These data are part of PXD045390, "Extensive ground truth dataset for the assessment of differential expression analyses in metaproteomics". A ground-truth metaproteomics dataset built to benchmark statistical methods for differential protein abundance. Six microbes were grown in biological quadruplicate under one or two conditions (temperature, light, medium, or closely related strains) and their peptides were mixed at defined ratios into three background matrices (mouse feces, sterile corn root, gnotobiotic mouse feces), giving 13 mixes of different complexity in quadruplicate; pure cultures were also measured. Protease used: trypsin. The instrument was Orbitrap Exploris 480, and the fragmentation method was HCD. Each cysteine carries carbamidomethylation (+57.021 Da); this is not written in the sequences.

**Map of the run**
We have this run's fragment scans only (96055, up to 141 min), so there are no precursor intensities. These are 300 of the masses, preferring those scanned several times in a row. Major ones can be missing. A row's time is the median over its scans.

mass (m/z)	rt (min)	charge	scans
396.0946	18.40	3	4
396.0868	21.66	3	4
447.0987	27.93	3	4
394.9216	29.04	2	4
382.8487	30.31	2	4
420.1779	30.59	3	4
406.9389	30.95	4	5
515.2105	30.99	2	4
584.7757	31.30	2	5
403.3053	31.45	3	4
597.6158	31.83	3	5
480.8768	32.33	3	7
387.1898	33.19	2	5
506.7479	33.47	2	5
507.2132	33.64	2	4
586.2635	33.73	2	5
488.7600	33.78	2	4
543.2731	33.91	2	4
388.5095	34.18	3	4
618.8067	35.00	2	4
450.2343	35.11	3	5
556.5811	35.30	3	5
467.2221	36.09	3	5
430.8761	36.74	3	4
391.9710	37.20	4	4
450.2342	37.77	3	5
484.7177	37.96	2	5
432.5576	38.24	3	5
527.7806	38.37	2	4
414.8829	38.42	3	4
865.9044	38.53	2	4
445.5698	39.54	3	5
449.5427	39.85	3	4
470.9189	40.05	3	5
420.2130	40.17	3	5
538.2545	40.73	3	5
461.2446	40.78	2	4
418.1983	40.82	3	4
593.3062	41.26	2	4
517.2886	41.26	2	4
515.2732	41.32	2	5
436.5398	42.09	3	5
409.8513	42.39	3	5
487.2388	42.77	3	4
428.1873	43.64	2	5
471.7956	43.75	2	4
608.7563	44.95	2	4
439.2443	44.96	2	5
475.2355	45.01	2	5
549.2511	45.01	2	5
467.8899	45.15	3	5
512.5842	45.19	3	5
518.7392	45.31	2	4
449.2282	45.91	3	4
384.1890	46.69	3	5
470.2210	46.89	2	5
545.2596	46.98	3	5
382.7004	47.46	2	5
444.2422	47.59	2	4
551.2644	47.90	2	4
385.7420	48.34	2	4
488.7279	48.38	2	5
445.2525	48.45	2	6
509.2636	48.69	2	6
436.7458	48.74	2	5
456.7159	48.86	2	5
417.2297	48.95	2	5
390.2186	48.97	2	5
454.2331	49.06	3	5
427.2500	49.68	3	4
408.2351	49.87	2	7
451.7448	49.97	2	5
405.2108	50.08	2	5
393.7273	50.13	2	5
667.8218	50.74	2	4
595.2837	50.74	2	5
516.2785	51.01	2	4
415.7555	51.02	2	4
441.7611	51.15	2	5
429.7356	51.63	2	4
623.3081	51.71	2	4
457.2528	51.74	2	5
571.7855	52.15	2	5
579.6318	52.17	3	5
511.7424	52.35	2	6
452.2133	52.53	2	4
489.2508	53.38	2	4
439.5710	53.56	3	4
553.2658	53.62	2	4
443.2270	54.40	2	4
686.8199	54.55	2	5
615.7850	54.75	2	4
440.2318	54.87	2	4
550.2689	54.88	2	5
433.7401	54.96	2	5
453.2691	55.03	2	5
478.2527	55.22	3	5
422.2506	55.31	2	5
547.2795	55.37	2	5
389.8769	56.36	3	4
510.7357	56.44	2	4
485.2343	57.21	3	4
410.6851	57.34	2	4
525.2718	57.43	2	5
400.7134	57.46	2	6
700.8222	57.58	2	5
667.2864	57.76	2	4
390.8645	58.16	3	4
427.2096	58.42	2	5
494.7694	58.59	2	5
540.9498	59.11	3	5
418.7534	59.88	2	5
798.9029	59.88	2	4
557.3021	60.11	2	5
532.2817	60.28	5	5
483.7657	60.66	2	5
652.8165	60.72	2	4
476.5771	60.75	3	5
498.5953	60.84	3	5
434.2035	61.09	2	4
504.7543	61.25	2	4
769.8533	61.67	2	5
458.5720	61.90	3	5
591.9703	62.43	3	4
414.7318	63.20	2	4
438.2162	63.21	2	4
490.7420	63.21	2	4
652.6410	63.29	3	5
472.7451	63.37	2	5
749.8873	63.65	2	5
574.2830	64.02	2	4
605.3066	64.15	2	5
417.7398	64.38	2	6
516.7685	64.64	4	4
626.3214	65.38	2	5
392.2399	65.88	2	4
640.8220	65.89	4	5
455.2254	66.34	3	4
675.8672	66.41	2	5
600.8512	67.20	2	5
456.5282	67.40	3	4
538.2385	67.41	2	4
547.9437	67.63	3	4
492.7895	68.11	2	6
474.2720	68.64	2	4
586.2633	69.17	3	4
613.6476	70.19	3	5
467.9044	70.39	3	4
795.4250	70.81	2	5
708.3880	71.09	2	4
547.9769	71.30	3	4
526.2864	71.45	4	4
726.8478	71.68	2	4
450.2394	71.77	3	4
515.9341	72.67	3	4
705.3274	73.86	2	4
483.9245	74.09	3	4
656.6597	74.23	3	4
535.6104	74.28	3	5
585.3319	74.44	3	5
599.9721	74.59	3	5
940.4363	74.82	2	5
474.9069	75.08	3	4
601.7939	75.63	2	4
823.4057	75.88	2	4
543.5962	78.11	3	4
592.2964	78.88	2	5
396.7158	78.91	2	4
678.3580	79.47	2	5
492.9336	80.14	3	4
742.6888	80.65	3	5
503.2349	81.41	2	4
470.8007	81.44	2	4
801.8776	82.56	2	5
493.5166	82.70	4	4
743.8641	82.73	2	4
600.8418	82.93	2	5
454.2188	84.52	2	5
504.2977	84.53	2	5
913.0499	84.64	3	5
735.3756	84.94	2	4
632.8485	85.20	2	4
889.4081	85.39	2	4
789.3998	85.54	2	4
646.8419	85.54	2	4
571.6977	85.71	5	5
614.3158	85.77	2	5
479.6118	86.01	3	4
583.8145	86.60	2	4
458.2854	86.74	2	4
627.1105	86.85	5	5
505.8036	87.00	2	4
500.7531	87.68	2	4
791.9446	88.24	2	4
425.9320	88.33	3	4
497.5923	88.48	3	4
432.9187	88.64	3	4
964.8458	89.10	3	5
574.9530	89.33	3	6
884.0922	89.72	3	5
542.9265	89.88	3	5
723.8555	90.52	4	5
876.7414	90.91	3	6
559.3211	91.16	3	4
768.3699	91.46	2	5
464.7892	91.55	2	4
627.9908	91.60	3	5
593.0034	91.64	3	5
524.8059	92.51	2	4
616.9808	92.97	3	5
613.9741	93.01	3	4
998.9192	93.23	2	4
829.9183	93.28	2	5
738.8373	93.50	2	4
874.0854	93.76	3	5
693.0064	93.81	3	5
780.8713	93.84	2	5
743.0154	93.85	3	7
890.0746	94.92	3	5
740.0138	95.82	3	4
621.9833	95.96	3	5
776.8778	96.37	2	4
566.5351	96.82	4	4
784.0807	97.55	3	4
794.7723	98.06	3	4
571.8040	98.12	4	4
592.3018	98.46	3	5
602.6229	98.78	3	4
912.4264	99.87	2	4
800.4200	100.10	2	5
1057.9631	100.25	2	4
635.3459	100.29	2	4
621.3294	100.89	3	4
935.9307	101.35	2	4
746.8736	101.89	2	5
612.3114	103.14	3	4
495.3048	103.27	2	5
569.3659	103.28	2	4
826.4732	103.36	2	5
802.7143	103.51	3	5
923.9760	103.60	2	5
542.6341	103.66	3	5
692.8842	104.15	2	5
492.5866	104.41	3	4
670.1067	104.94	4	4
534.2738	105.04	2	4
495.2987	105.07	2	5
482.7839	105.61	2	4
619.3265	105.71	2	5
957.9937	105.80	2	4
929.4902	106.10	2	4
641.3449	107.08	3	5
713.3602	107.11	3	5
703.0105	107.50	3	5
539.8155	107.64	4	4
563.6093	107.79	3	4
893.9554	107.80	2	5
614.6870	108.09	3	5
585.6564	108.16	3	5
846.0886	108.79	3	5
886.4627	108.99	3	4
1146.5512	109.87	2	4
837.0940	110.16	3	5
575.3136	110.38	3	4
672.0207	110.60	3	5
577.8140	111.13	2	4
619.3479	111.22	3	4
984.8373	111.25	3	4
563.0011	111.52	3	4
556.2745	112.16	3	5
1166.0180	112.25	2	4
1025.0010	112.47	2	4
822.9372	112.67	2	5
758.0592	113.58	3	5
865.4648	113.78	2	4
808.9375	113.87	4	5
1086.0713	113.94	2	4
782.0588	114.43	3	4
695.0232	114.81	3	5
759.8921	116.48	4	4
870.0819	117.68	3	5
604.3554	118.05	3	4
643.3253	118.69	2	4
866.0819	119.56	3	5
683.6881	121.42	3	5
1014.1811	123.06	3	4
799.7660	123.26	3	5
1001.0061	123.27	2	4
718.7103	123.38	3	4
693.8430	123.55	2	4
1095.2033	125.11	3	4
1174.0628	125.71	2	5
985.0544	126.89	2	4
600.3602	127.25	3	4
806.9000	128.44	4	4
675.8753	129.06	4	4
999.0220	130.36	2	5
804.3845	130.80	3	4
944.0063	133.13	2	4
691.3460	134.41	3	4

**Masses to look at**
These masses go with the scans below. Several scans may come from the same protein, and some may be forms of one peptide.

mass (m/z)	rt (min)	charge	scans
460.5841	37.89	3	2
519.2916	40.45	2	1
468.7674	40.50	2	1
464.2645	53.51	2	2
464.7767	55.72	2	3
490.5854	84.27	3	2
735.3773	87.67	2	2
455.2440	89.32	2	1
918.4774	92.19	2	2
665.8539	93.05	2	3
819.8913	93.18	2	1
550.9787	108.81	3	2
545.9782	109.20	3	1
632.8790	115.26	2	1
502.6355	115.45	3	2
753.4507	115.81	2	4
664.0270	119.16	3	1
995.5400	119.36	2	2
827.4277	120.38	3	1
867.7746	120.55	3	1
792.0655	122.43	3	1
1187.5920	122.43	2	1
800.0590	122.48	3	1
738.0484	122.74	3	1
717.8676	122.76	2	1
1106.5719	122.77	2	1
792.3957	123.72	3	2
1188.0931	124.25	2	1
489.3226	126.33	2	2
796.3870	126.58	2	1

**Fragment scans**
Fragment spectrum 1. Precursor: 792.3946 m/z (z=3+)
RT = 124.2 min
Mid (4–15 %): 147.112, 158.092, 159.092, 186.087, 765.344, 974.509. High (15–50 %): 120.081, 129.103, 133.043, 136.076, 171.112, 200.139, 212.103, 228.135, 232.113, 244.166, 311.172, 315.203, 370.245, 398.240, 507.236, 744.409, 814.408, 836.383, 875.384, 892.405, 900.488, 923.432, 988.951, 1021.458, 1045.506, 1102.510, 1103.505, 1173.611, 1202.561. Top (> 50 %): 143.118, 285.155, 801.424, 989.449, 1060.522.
Interpretation: NAN[+0.9840]DYLSLPNVICVGGSWVAPK, moderate / N[+0.9840]ANDYLSLPNVICVGGSWVAPK, very weak
Source protein: 2-dehydro-3-deoxyphosphogluconate aldolase (eda, Q1MBN2, Rhizobium johnstonii)
Assigned peaks for the first candidate: 129.103 is y1-H2O | 133.043 is immonium C(cam) | 136.076 is immonium Y | 143.118 is VA-CO internal | 147.112 is y1 | 158.092 is a2 | 159.092 is immonium W | 171.112 is VA internal | 186.087 is b2 | 212.103 is PN internal | 244.166 is y2 | 311.172 is PNV internal | 315.203 is y3 | 744.409 is y7 | 801.424 is y8 | 875.384 is b8-NH3 | 892.405 is b8 | 900.488 is y9 | 989.449 is b9 | 1060.522 is y10 | 1103.505 is b10 | 1173.611 is y11 | 1202.561 is b11

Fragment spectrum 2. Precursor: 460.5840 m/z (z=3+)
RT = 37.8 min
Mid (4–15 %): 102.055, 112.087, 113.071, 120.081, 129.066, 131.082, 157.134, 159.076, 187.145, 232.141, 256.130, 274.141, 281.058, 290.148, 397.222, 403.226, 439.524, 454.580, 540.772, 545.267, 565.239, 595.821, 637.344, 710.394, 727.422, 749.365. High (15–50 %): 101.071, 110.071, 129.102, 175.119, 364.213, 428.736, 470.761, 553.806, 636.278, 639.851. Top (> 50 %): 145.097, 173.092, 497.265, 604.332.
Interpretation: TATLHEPIREGR, very strong
Source protein: Transmembrane protein (RL4078, Q1MBW6, Rhizobium johnstonii)
Assigned peaks: 102.055 is immonium E | 110.071 is immonium H | 112.087 is immonium R-NH3 | 145.097 is a2 | 173.092 is b2 | 175.119 is y1 | 232.141 is y2 | 256.130 is b3-H2O | 274.141 is b3 | 364.213 is y6²⁺ | 403.226 is y10³⁺ | 428.736 is y7²⁺ | 454.580 is p-H2O³⁺ | 497.265 is y8²⁺ | 553.806 is y9²⁺ | 595.821 is y10-NH3²⁺ | 604.332 is y10²⁺ | 639.851 is y11²⁺ | 710.394 is y6-NH3 | 727.422 is y6

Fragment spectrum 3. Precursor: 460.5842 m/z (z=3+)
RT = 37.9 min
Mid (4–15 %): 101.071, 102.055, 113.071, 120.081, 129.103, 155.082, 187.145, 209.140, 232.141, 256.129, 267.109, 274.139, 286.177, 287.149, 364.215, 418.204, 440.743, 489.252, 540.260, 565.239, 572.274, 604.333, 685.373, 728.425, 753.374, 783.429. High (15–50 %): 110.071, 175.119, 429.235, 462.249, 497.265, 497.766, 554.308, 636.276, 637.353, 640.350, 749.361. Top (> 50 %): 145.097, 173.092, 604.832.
The same precursor as scan 2 and at about the same time. Shared peaks include scan 2's b2, b3, y1, y2, y6²⁺, y8²⁺ and y10²⁺.
Interpretation: TATLHEPIREGR, very strong
Source protein: Transmembrane protein (RL4078, Q1MBW6, Rhizobium johnstonii)
Assigned peaks: 102.055 is immonium E | 110.071 is immonium H | 145.097 is a2 | 155.082 is b2-H2O | 173.092 is b2 | 175.119 is y1 | 232.141 is y2 | 256.129 is b3-H2O | 267.109 is HE internal | 274.139 is b3 | 364.215 is y6²⁺ | 497.265 is y8²⁺ | 604.333 is y10²⁺
Further peaks fit a co-eluting peptide: TALAM[+15.9949]GADR (2+), giving 286.177 is b3 | 418.204 is y4 | 565.239 is y5 | 636.276 is y6 | 749.361 is y7

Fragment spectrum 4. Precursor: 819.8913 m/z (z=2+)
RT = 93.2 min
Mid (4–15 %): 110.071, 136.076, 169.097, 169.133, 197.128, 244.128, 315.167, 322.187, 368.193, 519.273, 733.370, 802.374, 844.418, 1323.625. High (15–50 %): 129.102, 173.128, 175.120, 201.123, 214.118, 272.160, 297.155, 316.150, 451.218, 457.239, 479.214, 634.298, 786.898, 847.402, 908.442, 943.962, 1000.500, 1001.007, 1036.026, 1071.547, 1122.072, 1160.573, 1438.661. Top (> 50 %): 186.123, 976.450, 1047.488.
Interpretation: TVDYLAENVDCALR, very strong
Source protein: HTH-type transcriptional regulator TtuA (RL3777, Q1MCR3, Rhizobium johnstonii)
Assigned peaks: 136.076 is immonium Y | 173.128 is a2 | 175.120 is y1 | 186.123 is NV-CO internal | 201.123 is b2 | 214.118 is NV internal | 316.150 is b3 | 451.218 is a4 | 479.214 is b4 | 519.273 is y4 | 634.298 is y5 | 733.370 is y6 | 847.402 is y7 | 976.450 is y8 | 1047.488 is y9 | 1160.573 is y10 | 1323.625 is y11 | 1438.661 is y12

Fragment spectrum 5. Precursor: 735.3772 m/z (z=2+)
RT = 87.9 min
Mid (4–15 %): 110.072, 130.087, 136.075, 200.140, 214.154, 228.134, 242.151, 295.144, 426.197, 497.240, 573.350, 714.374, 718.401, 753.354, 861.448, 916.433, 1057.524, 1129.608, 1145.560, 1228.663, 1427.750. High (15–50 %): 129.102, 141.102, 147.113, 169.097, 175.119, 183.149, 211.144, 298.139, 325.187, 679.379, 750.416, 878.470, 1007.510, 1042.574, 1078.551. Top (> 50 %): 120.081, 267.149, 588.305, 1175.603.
Interpretation: FFPAEQAGGAAYLK, very strong
Source protein: 2-dehydro-3-deoxyphosphogluconate aldolase (eda, Q1MBN2, Rhizobium johnstonii)
Assigned peaks: 120.081 is immonium F | 129.102 is y1-H2O | 130.087 is y1-NH3 | 136.075 is immonium Y | 141.102 is PA-CO internal | 147.113 is y1 | 169.097 is PA internal | 267.149 is a2 | 295.144 is b2 | 298.139 is PAE internal | 426.197 is PAEQ internal | 588.305 is y12²⁺ | 679.379 is y7 | 750.416 is y8 | 861.448 is y9-NH3 | 878.470 is y9 | 1007.510 is y10 | 1078.551 is y11 | 1175.603 is y12

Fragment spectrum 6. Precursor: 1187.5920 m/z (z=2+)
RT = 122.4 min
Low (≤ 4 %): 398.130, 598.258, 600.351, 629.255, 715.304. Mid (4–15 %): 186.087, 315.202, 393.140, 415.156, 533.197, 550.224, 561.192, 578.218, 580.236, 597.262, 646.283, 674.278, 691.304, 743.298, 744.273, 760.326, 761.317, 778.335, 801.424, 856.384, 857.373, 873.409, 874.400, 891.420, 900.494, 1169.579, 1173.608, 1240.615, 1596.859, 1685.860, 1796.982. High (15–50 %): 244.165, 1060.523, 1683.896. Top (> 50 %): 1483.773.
Interpretation: NANDYLSLPNVICVGGSWVAPK, very strong
Source protein: 2-dehydro-3-deoxyphosphogluconate aldolase (eda, Q1MBN2, Rhizobium johnstonii)
Assigned peaks: 186.087 is b2 | 244.165 is y2 | 315.202 is y3 | 393.140 is NDY internal | 398.130 is b4-NH3 | 415.156 is b4 | 550.224 is a5 | 561.192 is b5-NH3 | 578.218 is b5 | 600.351 is y5 | 674.278 is b6-NH3 | 691.304 is b6 | 760.326 is b7-H2O | 761.317 is b7-NH3 | 778.335 is b7 | 801.424 is y8 | 873.409 is b8-H2O | 874.400 is b8-NH3 | 891.420 is b8 | 900.494 is y9 | 1060.523 is y10 | 1173.608 is y11 | 1483.773 is y14 | 1596.859 is y15 | 1683.896 is y16 | 1796.982 is y17

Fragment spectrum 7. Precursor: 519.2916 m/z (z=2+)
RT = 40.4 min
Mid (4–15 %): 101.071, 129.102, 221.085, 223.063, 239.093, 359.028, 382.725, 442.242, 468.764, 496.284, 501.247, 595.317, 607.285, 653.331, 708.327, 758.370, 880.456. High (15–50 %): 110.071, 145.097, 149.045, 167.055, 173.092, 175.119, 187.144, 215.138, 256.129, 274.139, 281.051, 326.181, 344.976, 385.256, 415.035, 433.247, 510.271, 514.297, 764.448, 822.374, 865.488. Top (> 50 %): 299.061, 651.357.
Relative to scan 2, the neutral mass is about 342.16 Da lighter. Recurring here: that scan's b2, b3 and y1. Moved by the same mass, divided by the ion's charge: that scan's y6 to 385.256 (y3 here), y8²⁺ to 326.181 (y5²⁺ here), y9²⁺ to 382.725 (y6²⁺ here), y10²⁺ to 433.247 (y7²⁺ here), y11²⁺ to 468.764 (y8²⁺ here).
Interpretation: TATLHEPIR, very strong
Source protein: Transmembrane protein (RL4078, Q1MBW6, Rhizobium johnstonii)
Assigned peaks: 110.071 is immonium H | 145.097 is a2 | 173.092 is b2 | 175.119 is y1 | 187.144 is TL-CO internal | 215.138 is TL internal | 256.129 is b3-H2O | 274.139 is b3 | 326.181 is y5²⁺ | 382.725 is y6²⁺ | 385.256 is y3 | 433.247 is y7²⁺ | 468.764 is y8²⁺ | 496.284 is y4-H2O | 514.297 is y4 | 651.357 is y5 | 653.331 is b6 | 865.488 is y7

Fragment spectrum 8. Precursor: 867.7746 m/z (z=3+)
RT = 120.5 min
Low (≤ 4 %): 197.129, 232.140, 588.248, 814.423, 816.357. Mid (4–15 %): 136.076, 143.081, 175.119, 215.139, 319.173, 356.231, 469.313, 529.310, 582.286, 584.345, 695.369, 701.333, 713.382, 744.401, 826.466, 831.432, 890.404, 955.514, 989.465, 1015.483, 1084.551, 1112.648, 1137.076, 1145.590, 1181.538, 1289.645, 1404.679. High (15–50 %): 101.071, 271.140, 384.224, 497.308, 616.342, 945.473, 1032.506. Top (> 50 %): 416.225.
Interpretation: AAQIISELEELDGSLSNSQSLPSGR, very strong
Source protein: HTH-type transcriptional regulator TtuA (RL3777, Q1MCR3, Rhizobium johnstonii)
Assigned peaks: 101.071 is immonium Q | 143.081 is b2 | 175.119 is y1 | 232.140 is y2 | 271.140 is b3 | 319.173 is y3 | 356.231 is a4 | 384.224 is b4 | 416.225 is y4 | 469.313 is a5 | 497.308 is b5 | 529.310 is y5 | 584.345 is b6 | 616.342 is y6 | 695.369 is b7-H2O | 713.382 is b7 | 744.401 is y7 | 826.466 is b8 | 831.432 is y8 | 945.473 is y9 | 955.514 is b9 | 1015.483 is y10-NH3 | 1032.506 is y10 | 1084.551 is b10 | 1145.590 is y11 | 1289.645 is y13 | 1404.679 is y14

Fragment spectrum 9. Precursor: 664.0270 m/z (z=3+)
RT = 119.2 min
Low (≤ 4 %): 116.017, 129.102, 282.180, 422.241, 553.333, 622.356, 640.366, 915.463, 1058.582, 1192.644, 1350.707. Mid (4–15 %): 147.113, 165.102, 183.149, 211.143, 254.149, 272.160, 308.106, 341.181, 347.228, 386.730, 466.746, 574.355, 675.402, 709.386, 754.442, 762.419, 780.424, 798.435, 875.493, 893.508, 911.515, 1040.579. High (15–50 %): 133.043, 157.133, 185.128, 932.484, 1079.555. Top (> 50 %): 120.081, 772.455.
Interpretation: ALSSPLAGTLFCPTGGISLK, very strong
Source protein: 2-dehydro-3-deoxyphosphogluconate aldolase (eda, Q1MBN2, Rhizobium johnstonii)
Assigned peaks: 120.081 is immonium F | 129.102 is y1-H2O | 133.043 is immonium C(cam) | 147.113 is y1 | 157.133 is a2 | 183.149 is PL-CO internal | 185.128 is b2 | 211.143 is PL internal | 254.149 is b3-H2O | 272.160 is b3 | 282.180 is PLA internal | 308.106 is FC internal | 341.181 is b4-H2O | 347.228 is y3 | 386.730 is y8²⁺ | 466.746 is y9²⁺ | 553.333 is PLAGTL internal | 574.355 is y6 | 622.356 is b7-H2O | 640.366 is b7 | 675.402 is y7 | 754.442 is y8-H2O | 772.455 is y8 | 780.424 is b9-H2O | 798.435 is b9 | 893.508 is b10-H2O | 911.515 is b10 | 915.463 is y9-NH3 | 932.484 is y9 | 1040.579 is b11-H2O | 1058.582 is b11 | 1079.555 is y10 | 1192.644 is y11 | 1350.707 is y13

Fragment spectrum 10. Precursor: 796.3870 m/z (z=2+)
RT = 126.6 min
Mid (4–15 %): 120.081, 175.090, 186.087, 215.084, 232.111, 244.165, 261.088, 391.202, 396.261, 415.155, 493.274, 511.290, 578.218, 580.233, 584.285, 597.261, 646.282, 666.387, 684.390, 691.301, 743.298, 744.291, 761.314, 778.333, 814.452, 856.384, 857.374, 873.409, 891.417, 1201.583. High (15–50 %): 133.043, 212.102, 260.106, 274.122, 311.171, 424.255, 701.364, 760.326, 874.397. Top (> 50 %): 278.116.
Relative to scan 6, this peptide measures about 782.41 Da lighter. Shared peaks include that scan's b2, b4, b5, b6, b7 and b8. Shifted by that mass: scan 6's y10 to 278.116 (y2 here), y11 to 391.202 (y3 here), y14 to 701.364 (y6 here), y15 to 814.452 (y7 here).
Interpretation: NANDYLSLPNVICV, very strong
Source protein: 2-dehydro-3-deoxyphosphogluconate aldolase (eda, Q1MBN2, Rhizobium johnstonii)
Assigned peaks: 133.043 is immonium C(cam) | 186.087 is b2 | 212.102 is PN internal | 260.106 is y2-H2O | 274.122 is IC internal | 278.116 is y2 | 311.171 is PNV internal | 391.202 is y3 | 415.155 is b4 | 424.255 is LPNV internal | 578.218 is b5 | 584.285 is PNVIC internal | 691.301 is b6 | 701.364 is y6 | 760.326 is b7-H2O | 761.314 is b7-NH3 | 778.333 is b7 | 814.452 is y7 | 873.409 is b8-H2O | 874.397 is b8-NH3 | 891.417 is b8 | 1201.583 is b11

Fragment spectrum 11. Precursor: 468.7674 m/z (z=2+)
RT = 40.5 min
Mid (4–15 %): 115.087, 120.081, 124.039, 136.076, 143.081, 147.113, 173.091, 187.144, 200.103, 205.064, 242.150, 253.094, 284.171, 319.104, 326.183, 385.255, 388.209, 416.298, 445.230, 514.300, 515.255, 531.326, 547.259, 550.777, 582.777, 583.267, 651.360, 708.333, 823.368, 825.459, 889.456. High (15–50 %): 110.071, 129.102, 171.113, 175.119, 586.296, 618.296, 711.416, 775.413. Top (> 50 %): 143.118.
Compared with scan 7, this peptide measures about 101.05 Da lighter. Shared peaks include that scan's y1, y3, y4, y5 and y5²⁺. Moved by the same mass: scan 7's b3 to 173.091 (b2 here).
Interpretation: ATLHEPIR, strong
Source protein: Transmembrane protein (RL4078, Q1MBW6, Rhizobium johnstonii)
Assigned peaks: 110.071 is immonium H | 173.091 is b2 | 175.119 is y1 | 326.183 is y5²⁺ | 385.255 is y3 | 514.300 is y4 | 651.360 is y5

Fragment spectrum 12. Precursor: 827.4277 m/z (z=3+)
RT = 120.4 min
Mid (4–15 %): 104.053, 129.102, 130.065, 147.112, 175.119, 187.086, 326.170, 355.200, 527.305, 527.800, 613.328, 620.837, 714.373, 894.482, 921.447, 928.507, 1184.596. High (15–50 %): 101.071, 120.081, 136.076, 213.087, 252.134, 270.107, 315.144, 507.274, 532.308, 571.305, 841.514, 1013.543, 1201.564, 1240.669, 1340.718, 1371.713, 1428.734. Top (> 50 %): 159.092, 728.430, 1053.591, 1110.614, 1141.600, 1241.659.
Interpretation: no reliable match

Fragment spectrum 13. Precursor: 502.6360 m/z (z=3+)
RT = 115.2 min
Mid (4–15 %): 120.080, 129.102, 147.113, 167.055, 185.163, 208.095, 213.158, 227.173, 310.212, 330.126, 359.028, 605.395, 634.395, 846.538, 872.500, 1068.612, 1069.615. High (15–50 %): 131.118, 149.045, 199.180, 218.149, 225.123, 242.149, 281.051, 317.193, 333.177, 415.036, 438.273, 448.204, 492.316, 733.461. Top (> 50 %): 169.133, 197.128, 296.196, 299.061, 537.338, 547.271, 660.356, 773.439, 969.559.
Interpretation: LQPVVPVLIVDDAK, very strong
Source protein: 2-dehydro-3-deoxyphosphogluconate aldolase (eda, Q1MBN2, Rhizobium johnstonii)
Assigned peaks: 129.102 is y1-H2O | 147.113 is y1 | 169.133 is PV-CO internal | 185.163 is VL-CO internal | 197.128 is PV internal | 199.180 is LI-CO internal | 213.158 is VL internal | 218.149 is y2 | 225.123 is b2-NH3 | 227.173 is LI internal | 242.149 is b2 | 296.196 is PVV internal | 310.212 is PVL internal | 333.177 is y3 | 438.273 is b4 | 448.204 is y4 | 492.316 is PVVPV internal | 537.338 is b5 | 547.271 is y5 | 634.395 is b6 | 660.356 is y6 | 733.461 is b7 | 773.439 is y7 | 846.538 is b8 | 872.500 is y8 | 969.559 is y9

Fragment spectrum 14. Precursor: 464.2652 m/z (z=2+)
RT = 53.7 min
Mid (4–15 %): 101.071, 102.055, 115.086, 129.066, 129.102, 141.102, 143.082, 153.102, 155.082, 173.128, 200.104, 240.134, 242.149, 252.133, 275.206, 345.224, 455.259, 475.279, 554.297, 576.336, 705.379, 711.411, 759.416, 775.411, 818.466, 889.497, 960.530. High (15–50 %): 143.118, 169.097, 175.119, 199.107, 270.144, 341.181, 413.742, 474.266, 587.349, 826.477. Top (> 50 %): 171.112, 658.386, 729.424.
Interpretation: TPAALEAVR, very strong
Source protein: 2-dehydro-3-deoxyphosphogluconate aldolase (eda, Q1MBN2, Rhizobium johnstonii)
Assigned peaks: 102.055 is immonium E | 115.086 is AA-CO internal | 141.102 is PA-CO internal | 143.082 is AA internal | 169.097 is PA internal | 171.112 is a2 | 175.119 is y1 | 199.107 is b2 | 240.134 is PAA internal | 242.149 is a3 | 252.133 is b3-H2O | 270.144 is b3 | 341.181 is b4 | 345.224 is y3 | 413.742 is y8²⁺ | 455.259 is p-H2O²⁺ | 474.266 is y4 | 587.349 is y5 | 658.386 is y6 | 711.411 is y7-H2O | 729.424 is y7 | 826.477 is y8

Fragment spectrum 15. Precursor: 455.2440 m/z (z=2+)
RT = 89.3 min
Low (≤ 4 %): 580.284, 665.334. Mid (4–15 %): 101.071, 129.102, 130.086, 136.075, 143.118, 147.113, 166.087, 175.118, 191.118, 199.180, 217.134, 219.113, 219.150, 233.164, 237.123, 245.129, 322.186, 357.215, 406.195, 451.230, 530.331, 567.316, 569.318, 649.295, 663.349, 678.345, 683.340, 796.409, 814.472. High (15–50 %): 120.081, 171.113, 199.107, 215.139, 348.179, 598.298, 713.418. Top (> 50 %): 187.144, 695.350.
Interpretation: TLPFEFR, strong
Source protein: HTH-type transcriptional regulator TtuA (RL3777, Q1MCR3, Rhizobium johnstonii)
Assigned peaks: 120.081 is immonium F | 175.118 is y1 | 187.144 is a2 | 215.139 is b2 | 217.134 is PF-CO internal | 245.129 is PF internal | 322.186 is y2 | 348.179 is y5²⁺ | 451.230 is y3 | 580.284 is y4-H2O | 598.298 is y4 | 695.350 is y5

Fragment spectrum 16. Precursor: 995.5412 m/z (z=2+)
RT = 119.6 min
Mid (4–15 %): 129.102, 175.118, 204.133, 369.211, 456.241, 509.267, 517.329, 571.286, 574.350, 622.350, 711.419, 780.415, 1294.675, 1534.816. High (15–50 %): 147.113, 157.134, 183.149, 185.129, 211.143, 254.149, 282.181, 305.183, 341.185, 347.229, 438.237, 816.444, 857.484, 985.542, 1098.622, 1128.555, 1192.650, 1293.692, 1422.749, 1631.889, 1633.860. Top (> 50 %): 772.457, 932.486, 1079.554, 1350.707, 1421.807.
Same neutral mass as scan 9, at another charge and at about the same time. The peaks in common include scan 9's y1, y3, y6, y8, y9, y10, y11 and y13.
Interpretation: ALSSPLAGTLFCPTGGISLK, very strong
Source protein: 2-dehydro-3-deoxyphosphogluconate aldolase (eda, Q1MBN2, Rhizobium johnstonii)
Assigned peaks: 129.102 is y1-H2O | 147.113 is y1 | 157.134 is a2 | 183.149 is PL-CO internal | 185.129 is b2 | 211.143 is PL internal | 254.149 is b3-H2O | 282.181 is PLA internal | 341.185 is b4-H2O | 347.229 is y3 | 369.211 is SPLA internal | 438.237 is b5-H2O | 456.241 is b5 | 517.329 is y5 | 574.350 is y6 | 622.350 is b7-H2O | 772.457 is y8 | 780.415 is b9-H2O | 816.444 is y16²⁺ | 932.486 is y9 | 1079.554 is y10 | 1192.650 is y11 | 1293.692 is y12 | 1350.707 is y13 | 1534.816 is y15 | 1631.889 is y16

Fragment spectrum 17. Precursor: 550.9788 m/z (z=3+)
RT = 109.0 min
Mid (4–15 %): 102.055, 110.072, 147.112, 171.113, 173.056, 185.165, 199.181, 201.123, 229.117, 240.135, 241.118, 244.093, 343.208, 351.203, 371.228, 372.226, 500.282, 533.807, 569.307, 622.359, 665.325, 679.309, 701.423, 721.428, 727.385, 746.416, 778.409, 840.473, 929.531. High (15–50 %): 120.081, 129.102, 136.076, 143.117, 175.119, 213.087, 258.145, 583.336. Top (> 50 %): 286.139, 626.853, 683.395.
Interpretation: unknown

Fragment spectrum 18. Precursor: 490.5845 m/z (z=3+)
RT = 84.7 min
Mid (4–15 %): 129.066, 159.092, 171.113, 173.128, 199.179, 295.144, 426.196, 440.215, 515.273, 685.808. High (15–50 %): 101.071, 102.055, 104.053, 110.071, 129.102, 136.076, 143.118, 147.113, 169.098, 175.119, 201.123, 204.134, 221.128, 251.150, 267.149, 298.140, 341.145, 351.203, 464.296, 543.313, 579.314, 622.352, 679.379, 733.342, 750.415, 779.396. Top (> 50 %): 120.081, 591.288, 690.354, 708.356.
The same neutral mass as scan 5, at another charge, but 3 min earlier. Shared peaks include scan 5's b2, y1, y7 and y8.
Interpretation: FFPAEQAGGAAYLK, strong
Source protein: 2-dehydro-3-deoxyphosphogluconate aldolase (eda, Q1MBN2, Rhizobium johnstonii)
Assigned peaks: 101.071 is immonium Q | 102.055 is immonium E | 120.081 is immonium F | 129.102 is y1-H2O | 136.076 is immonium Y | 147.113 is y1 | 267.149 is a2 | 295.144 is b2 | 298.140 is PAE internal | 426.196 is PAEQ internal | 622.352 is y6 | 679.379 is y7 | 750.415 is y8
Further peaks fit a co-eluting peptide: LHPENVAEDLFGK (3+), giving 204.134 is y2 | 251.150 is b2 | 351.203 is y3 | 579.314 is y5 | 591.288 is b5 | 690.354 is b6 | 708.356 is y6 | 779.396 is y7

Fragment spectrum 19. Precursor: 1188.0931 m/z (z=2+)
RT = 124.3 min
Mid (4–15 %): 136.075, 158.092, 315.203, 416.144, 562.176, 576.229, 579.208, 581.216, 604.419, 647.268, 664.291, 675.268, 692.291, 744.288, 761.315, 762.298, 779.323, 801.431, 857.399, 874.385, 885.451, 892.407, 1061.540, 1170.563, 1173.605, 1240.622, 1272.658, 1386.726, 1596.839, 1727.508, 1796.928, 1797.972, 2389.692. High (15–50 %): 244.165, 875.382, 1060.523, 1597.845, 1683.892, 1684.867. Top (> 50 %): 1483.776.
Against scan 6, this peptide measures about 1.00 Da heavier. Shared peaks include that scan's y2, y3, y8, y10, y11, y14, y15 and y16. Shifted by that mass: that scan's b5 to 579.208, b6 to 692.291, b7 to 779.323, b8 to 892.407.
Interpretation: NAN[+0.9840]DYLSLPNVICVGGSWVAPK, strong
Source protein: 2-dehydro-3-deoxyphosphogluconate aldolase (eda, Q1MBN2, Rhizobium johnstonii)
Assigned peaks: 136.075 is immonium Y | 158.092 is a2 | 244.165 is y2 | 315.203 is y3 | 416.144 is b4 | 562.176 is b5-NH3 | 579.208 is b5 | 664.291 is a6 | 675.268 is b6-NH3 | 692.291 is b6 | 761.315 is b7-H2O | 762.298 is b7-NH3 | 779.323 is b7 | 801.431 is y8 | 874.385 is b8-H2O | 875.382 is b8-NH3 | 892.407 is b8 | 1060.523 is y10 | 1173.605 is y11 | 1272.658 is y12 | 1386.726 is y13 | 1483.776 is y14 | 1596.839 is y15 | 1683.892 is y16

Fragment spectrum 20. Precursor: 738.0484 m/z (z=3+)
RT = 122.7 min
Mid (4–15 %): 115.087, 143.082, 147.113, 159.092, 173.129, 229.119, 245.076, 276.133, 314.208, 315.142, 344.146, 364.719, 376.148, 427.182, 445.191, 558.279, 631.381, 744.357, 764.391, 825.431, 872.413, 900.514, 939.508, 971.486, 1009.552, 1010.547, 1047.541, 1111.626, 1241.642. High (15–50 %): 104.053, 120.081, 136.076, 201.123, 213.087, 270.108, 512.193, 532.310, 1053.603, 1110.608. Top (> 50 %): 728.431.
Interpretation: LDDTLWQVMGPDLPVGTQVK, very strong
Source protein: Transmembrane protein (RL4078, Q1MBW6, Rhizobium johnstonii)
Assigned peaks: 104.053 is immonium M | 147.113 is y1 | 159.092 is immonium W | 201.123 is a2 | 213.087 is PD internal | 229.119 is b2 | 270.108 is GPD internal | 344.146 is b3 | 364.719 is y7²⁺ | 427.182 is b4-H2O | 445.191 is b4 | 532.310 is y5 | 558.279 is b5 | 631.381 is y6 | 728.431 is y7 | 744.357 is b6 | 872.413 is b7 | 939.508 is y9-NH3 | 971.486 is b8 | 1053.603 is y10 | 1110.608 is y11 | 1241.642 is y12

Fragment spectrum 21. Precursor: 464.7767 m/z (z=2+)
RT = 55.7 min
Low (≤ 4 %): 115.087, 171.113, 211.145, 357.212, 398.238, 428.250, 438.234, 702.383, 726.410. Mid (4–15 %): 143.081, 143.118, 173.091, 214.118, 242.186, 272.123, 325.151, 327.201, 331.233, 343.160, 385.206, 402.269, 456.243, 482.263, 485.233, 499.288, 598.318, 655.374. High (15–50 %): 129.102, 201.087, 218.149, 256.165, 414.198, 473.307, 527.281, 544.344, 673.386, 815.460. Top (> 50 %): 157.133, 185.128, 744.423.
Interpretation: LAAEAAALKA, very strong
Source protein: 2-dehydro-3-deoxyphosphogluconate aldolase (eda, Q1MBN2, Rhizobium johnstonii)
Assigned peaks: 115.087 is AA-CO internal | 143.081 is AA internal | 157.133 is a2 | 173.091 is AE-CO internal | 185.128 is b2 | 201.087 is AE internal | 214.118 is AAA internal | 218.149 is y2 | 242.186 is LK internal | 256.165 is b3 | 272.123 is AAE internal | 327.201 is AAAL internal | 331.233 is y3 | 343.160 is AAEA internal | 357.212 is a4 | 385.206 is b4 | 402.269 is y4 | 428.250 is a5 | 438.234 is b5-H2O | 456.243 is b5 | 473.307 is y5 | 499.288 is a6 | 527.281 is b6 | 544.344 is y6 | 598.318 is b7 | 655.374 is y7-H2O | 673.386 is y7 | 726.410 is y8-H2O | 744.423 is y8 | 815.460 is y9

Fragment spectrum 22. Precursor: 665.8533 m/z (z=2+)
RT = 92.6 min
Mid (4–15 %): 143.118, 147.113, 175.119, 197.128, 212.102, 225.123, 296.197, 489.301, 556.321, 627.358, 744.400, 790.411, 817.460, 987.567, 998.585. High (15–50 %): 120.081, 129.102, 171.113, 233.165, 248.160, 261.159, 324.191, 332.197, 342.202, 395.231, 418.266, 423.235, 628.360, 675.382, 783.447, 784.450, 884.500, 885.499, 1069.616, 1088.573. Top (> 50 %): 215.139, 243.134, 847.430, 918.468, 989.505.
Interpretation: ELVAAGDWAGITK, very strong
Source protein: 2-dehydro-3-deoxyphosphogluconate aldolase (eda, Q1MBN2, Rhizobium johnstonii)
Assigned peaks: 129.102 is y1-H2O | 143.118 is VA-CO internal | 147.113 is y1 | 171.113 is VA internal | 215.139 is a2 | 225.123 is b2-H2O | 243.134 is b2 | 248.160 is y2 | 324.191 is b3-H2O | 342.202 is b3 | 395.231 is b4-H2O | 418.266 is y4 | 489.301 is y5 | 675.382 is y6 | 790.411 is y7 | 847.430 is y8 | 918.468 is y9 | 989.505 is y10 | 1088.573 is y11
Further peaks fit a co-eluting peptide: FLALTGVAPGQVR (2+), giving 175.119 is y1 | 261.159 is b2 | 332.197 is b3 | 556.321 is y5 | 627.358 is y6 | 783.447 is y8 | 884.500 is y9

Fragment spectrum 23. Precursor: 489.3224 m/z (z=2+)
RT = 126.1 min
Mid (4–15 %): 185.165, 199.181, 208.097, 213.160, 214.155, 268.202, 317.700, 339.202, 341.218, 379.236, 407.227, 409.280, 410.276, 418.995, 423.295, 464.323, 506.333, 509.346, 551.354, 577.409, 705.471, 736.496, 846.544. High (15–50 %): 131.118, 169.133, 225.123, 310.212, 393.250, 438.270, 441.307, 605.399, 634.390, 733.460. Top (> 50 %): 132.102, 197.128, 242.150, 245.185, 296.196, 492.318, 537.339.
Relative to scan 13, the neutral mass is about 528.26 Da lighter. Recurring here: scan 13's b2, b4, b5, b6, b7 and b8. Shifted by that mass: scan 13's y6 to 132.102 (y1 here), y7 to 245.185 (y2 here), y9 to 441.307 (y4 here).
Interpretation: LQPVVPVLI, very strong
Source protein: 2-dehydro-3-deoxyphosphogluconate aldolase (eda, Q1MBN2, Rhizobium johnstonii)
Assigned peaks: 132.102 is y1 | 169.133 is PV-CO internal | 185.165 is VL-CO internal | 197.128 is PV internal | 213.160 is VL internal | 214.155 is a2 | 225.123 is b2-NH3 | 242.150 is b2 | 245.185 is y2 | 296.196 is PVV internal | 310.212 is PVL internal | 339.202 is b3 | 393.250 is PVVP internal | 409.280 is VPVL internal | 410.276 is a4 | 423.295 is y4-H2O | 438.270 is b4 | 441.307 is y4 | 492.318 is PVVPV internal | 509.346 is a5 | 537.339 is b5 | 605.399 is PVVPVL internal | 634.390 is b6 | 733.460 is b7 | 736.496 is y7 | 846.544 is b8

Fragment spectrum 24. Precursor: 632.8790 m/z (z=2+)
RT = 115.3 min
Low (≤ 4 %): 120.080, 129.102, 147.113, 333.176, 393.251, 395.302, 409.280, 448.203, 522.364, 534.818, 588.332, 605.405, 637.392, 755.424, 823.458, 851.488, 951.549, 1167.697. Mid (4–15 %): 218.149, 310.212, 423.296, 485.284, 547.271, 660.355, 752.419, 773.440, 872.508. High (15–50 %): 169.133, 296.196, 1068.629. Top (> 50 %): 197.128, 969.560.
Relative to scan 13, this peptide measures about 241.14 Da lighter. Shared peaks include scan 13's y2, y3, y4, y5, y6, y7, y8 and y9. Moved by the same mass: that scan's b4 to 197.128 (b2 here), b5 to 296.196 (b3 here), b6 to 393.251 (b4 here), b8 to 605.405 (b6 here).
Interpretation: PVVPVLIVDDAK, very strong
Source protein: 2-dehydro-3-deoxyphosphogluconate aldolase (eda, Q1MBN2, Rhizobium johnstonii)
Assigned peaks: 129.102 is y1-H2O | 147.113 is y1 | 169.133 is a2 | 197.128 is b2 | 218.149 is y2 | 296.196 is b3 | 310.212 is PVL internal | 333.176 is y3 | 393.251 is b4 | 409.280 is VPVL internal | 423.296 is PVLI internal | 448.203 is y4 | 485.284 is y9²⁺ | 522.364 is PVLIV internal | 534.818 is y10²⁺ | 547.271 is y5 | 605.405 is b6 | 637.392 is PVLIVD internal | 660.355 is y6 | 755.424 is y7-H2O | 773.440 is y7 | 872.508 is y8 | 951.549 is y9-H2O | 969.560 is y9 | 1068.629 is y10 | 1167.697 is y11

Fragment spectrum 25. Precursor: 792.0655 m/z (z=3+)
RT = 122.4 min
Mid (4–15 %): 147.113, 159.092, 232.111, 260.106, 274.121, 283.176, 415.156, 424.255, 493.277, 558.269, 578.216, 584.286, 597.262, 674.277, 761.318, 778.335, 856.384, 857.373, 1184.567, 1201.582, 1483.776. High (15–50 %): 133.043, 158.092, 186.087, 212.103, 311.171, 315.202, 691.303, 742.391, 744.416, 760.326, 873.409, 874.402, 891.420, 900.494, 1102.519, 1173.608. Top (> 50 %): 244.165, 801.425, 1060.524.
The same neutral mass as scan 6, at another charge and at about the same time. Recurring here: that scan's b8, y2, y3, y8, y9, y10, y11 and y14.
Interpretation: NANDYLSLPNVICVGGSWVAPK, very strong
Source protein: 2-dehydro-3-deoxyphosphogluconate aldolase (eda, Q1MBN2, Rhizobium johnstonii)
Assigned peaks: 133.043 is immonium C(cam) | 147.113 is y1 | 158.092 is a2 | 159.092 is immonium W | 186.087 is b2 | 212.103 is PN internal | 232.111 is CV-CO internal | 244.165 is y2 | 260.106 is CV internal | 274.121 is IC internal | 311.171 is PNV internal | 315.202 is y3 | 415.156 is b4 | 424.255 is LPNV internal | 578.216 is b5 | 584.286 is PNVIC internal | 674.277 is b6-NH3 | 691.303 is b6 | 742.391 is y14²⁺ | 760.326 is b7-H2O | 778.335 is b7 | 801.425 is y8 | 873.409 is b8-H2O | 891.420 is b8 | 900.494 is y9 | 1060.524 is y10 | 1102.519 is b10 | 1173.608 is y11 | 1184.567 is b11-NH3 | 1201.582 is b11 | 1483.776 is y14

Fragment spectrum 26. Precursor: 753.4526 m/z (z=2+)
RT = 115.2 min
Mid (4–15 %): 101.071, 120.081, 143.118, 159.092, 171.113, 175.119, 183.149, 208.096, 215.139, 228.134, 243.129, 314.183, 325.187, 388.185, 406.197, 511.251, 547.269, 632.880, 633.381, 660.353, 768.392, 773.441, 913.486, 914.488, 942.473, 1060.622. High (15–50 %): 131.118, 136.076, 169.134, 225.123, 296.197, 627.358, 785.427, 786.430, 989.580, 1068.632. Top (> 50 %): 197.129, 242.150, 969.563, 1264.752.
The same neutral mass as scan 13, at another charge and at about the same time. The peaks in common include that scan's b2, y5, y6, y7 and y9.
Interpretation: LQPVVPVLIVDDAK, strong
Source protein: 2-dehydro-3-deoxyphosphogluconate aldolase (eda, Q1MBN2, Rhizobium johnstonii)
Assigned peaks: 101.071 is immonium Q | 169.134 is PV-CO internal | 197.129 is PV internal | 225.123 is b2-NH3 | 242.150 is b2 | 296.197 is PVV internal | 325.187 is QPV internal | 547.269 is y5 | 632.880 is y12²⁺ | 633.381 is y12²⁺ isotope | 660.353 is y6 | 773.441 is y7 | 969.563 is y9 | 1068.632 is y10 | 1264.752 is y12
Further peaks fit a co-eluting peptide: ELYLWPINADQQGTPQQVR (3+), giving 175.119 is y1 | 406.197 is b3 | 627.358 is y5 | 785.427 is y7 | 913.486 is y8

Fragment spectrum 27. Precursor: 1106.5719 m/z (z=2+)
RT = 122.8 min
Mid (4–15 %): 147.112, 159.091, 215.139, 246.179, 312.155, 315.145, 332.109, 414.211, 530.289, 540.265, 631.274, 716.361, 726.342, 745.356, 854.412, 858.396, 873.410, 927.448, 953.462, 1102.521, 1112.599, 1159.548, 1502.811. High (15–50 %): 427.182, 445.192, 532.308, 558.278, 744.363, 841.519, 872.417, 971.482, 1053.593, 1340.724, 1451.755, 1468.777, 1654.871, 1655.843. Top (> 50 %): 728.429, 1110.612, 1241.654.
The same neutral mass as scan 20, in a different charge state and at about the same time. Recurring here: that scan's b7, b8, y1, y5, y7, y10, y11 and y12.
Interpretation: LDDTLWQVMGPDLPVGTQVK, very strong
Source protein: Transmembrane protein (RL4078, Q1MBW6, Rhizobium johnstonii)
Assigned peaks: 147.112 is y1 | 159.091 is immonium W | 215.139 is TL internal | 246.179 is y2 | 315.145 is WQ internal | 332.109 is DDT internal | 414.211 is WQV internal | 427.182 is b4-H2O | 445.192 is b4 | 532.308 is y5 | 540.265 is b5-H2O | 558.278 is b5 | 716.361 is a6 | 726.342 is b6-H2O | 728.429 is y7 | 744.363 is b6 | 841.519 is y8 | 854.412 is b7-H2O | 872.417 is b7 | 953.462 is b8-H2O | 971.482 is b8 | 1053.593 is y10 | 1102.521 is b9 | 1110.612 is y11 | 1159.548 is b10 | 1241.654 is y12 | 1340.724 is y13 | 1451.755 is y14-NH3 | 1468.777 is y14 | 1654.871 is y15

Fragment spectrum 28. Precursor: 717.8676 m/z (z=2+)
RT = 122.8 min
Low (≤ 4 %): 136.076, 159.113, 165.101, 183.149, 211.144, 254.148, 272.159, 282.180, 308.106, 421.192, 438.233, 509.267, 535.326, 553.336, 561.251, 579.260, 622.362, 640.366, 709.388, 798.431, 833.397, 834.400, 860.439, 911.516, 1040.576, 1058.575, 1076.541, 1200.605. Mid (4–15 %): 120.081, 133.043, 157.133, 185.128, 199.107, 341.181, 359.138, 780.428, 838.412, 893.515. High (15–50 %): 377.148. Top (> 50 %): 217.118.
Against scan 9, the neutral mass is about 555.34 Da lighter. Recurring here: scan 9's b2, b3, b7, b9, b10 and b11. Shifted by that mass: that scan's y8 to 217.118 (y2 here), y9 to 377.148 (y3 here).
Interpretation: ALSSPLAGTLFCPT, very strong
Source protein: 2-dehydro-3-deoxyphosphogluconate aldolase (eda, Q1MBN2, Rhizobium johnstonii)
Assigned peaks: 120.081 is immonium F | 133.043 is immonium C(cam) | 157.133 is a2 | 183.149 is PL-CO internal | 185.128 is b2 | 199.107 is y2-H2O | 211.144 is PL internal | 217.118 is y2 | 254.148 is b3-H2O | 272.159 is b3 | 282.180 is PLA internal | 308.106 is FC internal | 341.181 is b4-H2O | 359.138 is y3-H2O | 377.148 is y3 | 421.192 is LFC internal | 438.233 is b5-H2O | 553.336 is PLAGTL internal | 640.366 is b7 | 780.428 is b9-H2O | 798.431 is b9 | 893.515 is b10-H2O | 911.516 is b10 | 1040.576 is b11-H2O | 1058.575 is b11 | 1076.541 is y10 | 1200.605 is b12-H2O

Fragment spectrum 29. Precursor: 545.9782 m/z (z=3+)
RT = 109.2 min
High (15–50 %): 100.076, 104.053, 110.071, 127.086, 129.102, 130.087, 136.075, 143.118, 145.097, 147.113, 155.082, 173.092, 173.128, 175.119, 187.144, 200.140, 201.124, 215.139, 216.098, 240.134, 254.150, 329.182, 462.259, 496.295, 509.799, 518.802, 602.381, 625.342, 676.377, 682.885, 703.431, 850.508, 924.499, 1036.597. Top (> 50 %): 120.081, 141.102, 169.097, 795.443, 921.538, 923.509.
Interpretation: ATVTNLIQGLEAHLR, very strong
Source protein: HTH-type transcriptional regulator TtuA (RL3777, Q1MCR3, Rhizobium johnstonii)
Assigned peaks: 110.071 is immonium H | 145.097 is a2 | 155.082 is b2-H2O | 173.092 is b2 | 175.119 is y1 | 254.150 is b3-H2O | 329.182 is TNL internal | 462.259 is y8²⁺ | 496.295 is y4 | 509.799 is y9-H2O²⁺ | 518.802 is y9²⁺ | 625.342 is y5 | 682.885 is y12²⁺ | 795.443 is y7 | 923.509 is y8 | 1036.597 is y9

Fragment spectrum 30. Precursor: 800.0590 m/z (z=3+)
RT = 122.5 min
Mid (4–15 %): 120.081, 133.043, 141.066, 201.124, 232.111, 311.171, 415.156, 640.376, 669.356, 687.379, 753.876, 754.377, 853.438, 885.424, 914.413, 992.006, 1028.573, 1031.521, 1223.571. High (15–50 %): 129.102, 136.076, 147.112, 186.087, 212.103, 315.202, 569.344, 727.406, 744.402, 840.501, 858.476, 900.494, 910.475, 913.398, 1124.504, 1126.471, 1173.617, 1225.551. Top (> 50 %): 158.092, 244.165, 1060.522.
Interpretation: no reliable match

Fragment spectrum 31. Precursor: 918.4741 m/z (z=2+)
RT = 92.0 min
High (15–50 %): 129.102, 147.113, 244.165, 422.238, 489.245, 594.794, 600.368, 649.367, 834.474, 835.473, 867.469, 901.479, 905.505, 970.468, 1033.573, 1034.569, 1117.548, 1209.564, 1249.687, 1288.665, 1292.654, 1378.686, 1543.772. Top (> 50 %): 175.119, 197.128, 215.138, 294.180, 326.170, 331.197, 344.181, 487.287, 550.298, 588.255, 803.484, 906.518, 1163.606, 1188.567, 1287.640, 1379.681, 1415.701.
Interpretation: LTELSEEQAAYIGVSPK selected as M+1, strong
Source protein: Adenosylhomocysteinase (ahcY, Q1MNC6, Rhizobium johnstonii)
Assigned peaks: 129.102 is y1-H2O | 147.113 is y1 | 197.128 is b2-H2O | 215.138 is b2 | 244.165 is y2 | 326.170 is b3-H2O | 331.197 is y3 | 344.181 is b3 | 487.287 is y5 | 600.368 is y6 | 834.474 is y8 | 835.473 is y8 isotope | 905.505 is y9 | 1033.573 is y10 | 1034.569 is y10 isotope | 1378.686 is y13 | 1379.681 is y13 isotope

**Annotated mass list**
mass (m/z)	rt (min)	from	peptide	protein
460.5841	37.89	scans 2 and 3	TATLHEPIREGR	Transmembrane protein (Q1MBW6)
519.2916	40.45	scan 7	TATLHEPIR	Transmembrane protein (Q1MBW6)
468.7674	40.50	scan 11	ATLHEPIR	Transmembrane protein (Q1MBW6)
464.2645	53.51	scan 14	TPAALEAVR	eda
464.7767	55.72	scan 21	LAAEAAALKA	eda
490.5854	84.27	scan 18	FFPAEQAGGAAYLK	eda
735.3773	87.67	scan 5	FFPAEQAGGAAYLK	eda
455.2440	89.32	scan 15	TLPFEFR	HTH-type transcriptional regulator TtuA (Q1MCR3)
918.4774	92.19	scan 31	LTELSEEQAAYIGVSPK selected as M+1	ahcY
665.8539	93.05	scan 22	ELVAAGDWAGITK	eda
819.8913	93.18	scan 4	TVDYLAENVDCALR	HTH-type transcriptional regulator TtuA (Q1MCR3)
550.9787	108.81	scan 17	not assigned	-
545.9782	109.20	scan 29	ATVTNLIQGLEAHLR	HTH-type transcriptional regulator TtuA (Q1MCR3)
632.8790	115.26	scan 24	PVVPVLIVDDAK	eda
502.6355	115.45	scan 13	LQPVVPVLIVDDAK	eda
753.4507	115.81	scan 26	LQPVVPVLIVDDAK	eda
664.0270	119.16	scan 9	ALSSPLAGTLFCPTGGISLK	eda
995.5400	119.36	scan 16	ALSSPLAGTLFCPTGGISLK	eda
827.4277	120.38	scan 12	not assigned	-
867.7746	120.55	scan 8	AAQIISELEELDGSLSNSQSLPSGR	HTH-type transcriptional regulator TtuA (Q1MCR3)
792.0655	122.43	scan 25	NANDYLSLPNVICVGGSWVAPK	eda
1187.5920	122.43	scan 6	NANDYLSLPNVICVGGSWVAPK	eda
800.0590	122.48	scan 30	not assigned	-
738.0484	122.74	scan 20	LDDTLWQVMGPDLPVGTQVK	Transmembrane protein (Q1MBW6)
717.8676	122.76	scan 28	ALSSPLAGTLFCPT	eda
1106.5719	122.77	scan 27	LDDTLWQVMGPDLPVGTQVK	Transmembrane protein (Q1MBW6)
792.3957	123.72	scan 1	NAN[+0.9840]DYLSLPNVICVGGSWVAPK (site uncertain)	eda
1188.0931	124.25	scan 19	NAN[+0.9840]DYLSLPNVICVGGSWVAPK	eda
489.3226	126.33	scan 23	LQPVVPVLI	eda
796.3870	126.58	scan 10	NANDYLSLPNVICV	eda

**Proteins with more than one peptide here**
- Scans 1, 5, 6, 9, 10, 13, 14, 16, 18, 19, 21, 22, 23, 24, 25, 26 and 28: 11 peptides of 2-dehydro-3-deoxyphosphogluconate aldolase (eda, Q1MBN2, Rhizobium johnstonii). These scans cover residues 14-27, 50-58 and 134-212 of its 212 residues.
- Scans 2, 3, 7, 11, 20 and 27: 4 peptides of Transmembrane protein (RL4078, Q1MBW6, Rhizobium johnstonii). These scans cover residues 102-113 and 118-137 of its 151 residues.
- Scans 4, 8, 15 and 29: 4 peptides of HTH-type transcriptional regulator TtuA (RL3777, Q1MCR3, Rhizobium johnstonii). These scans cover residues 31-45, 69-93, 131-144 and 201-207 of its 303 residues.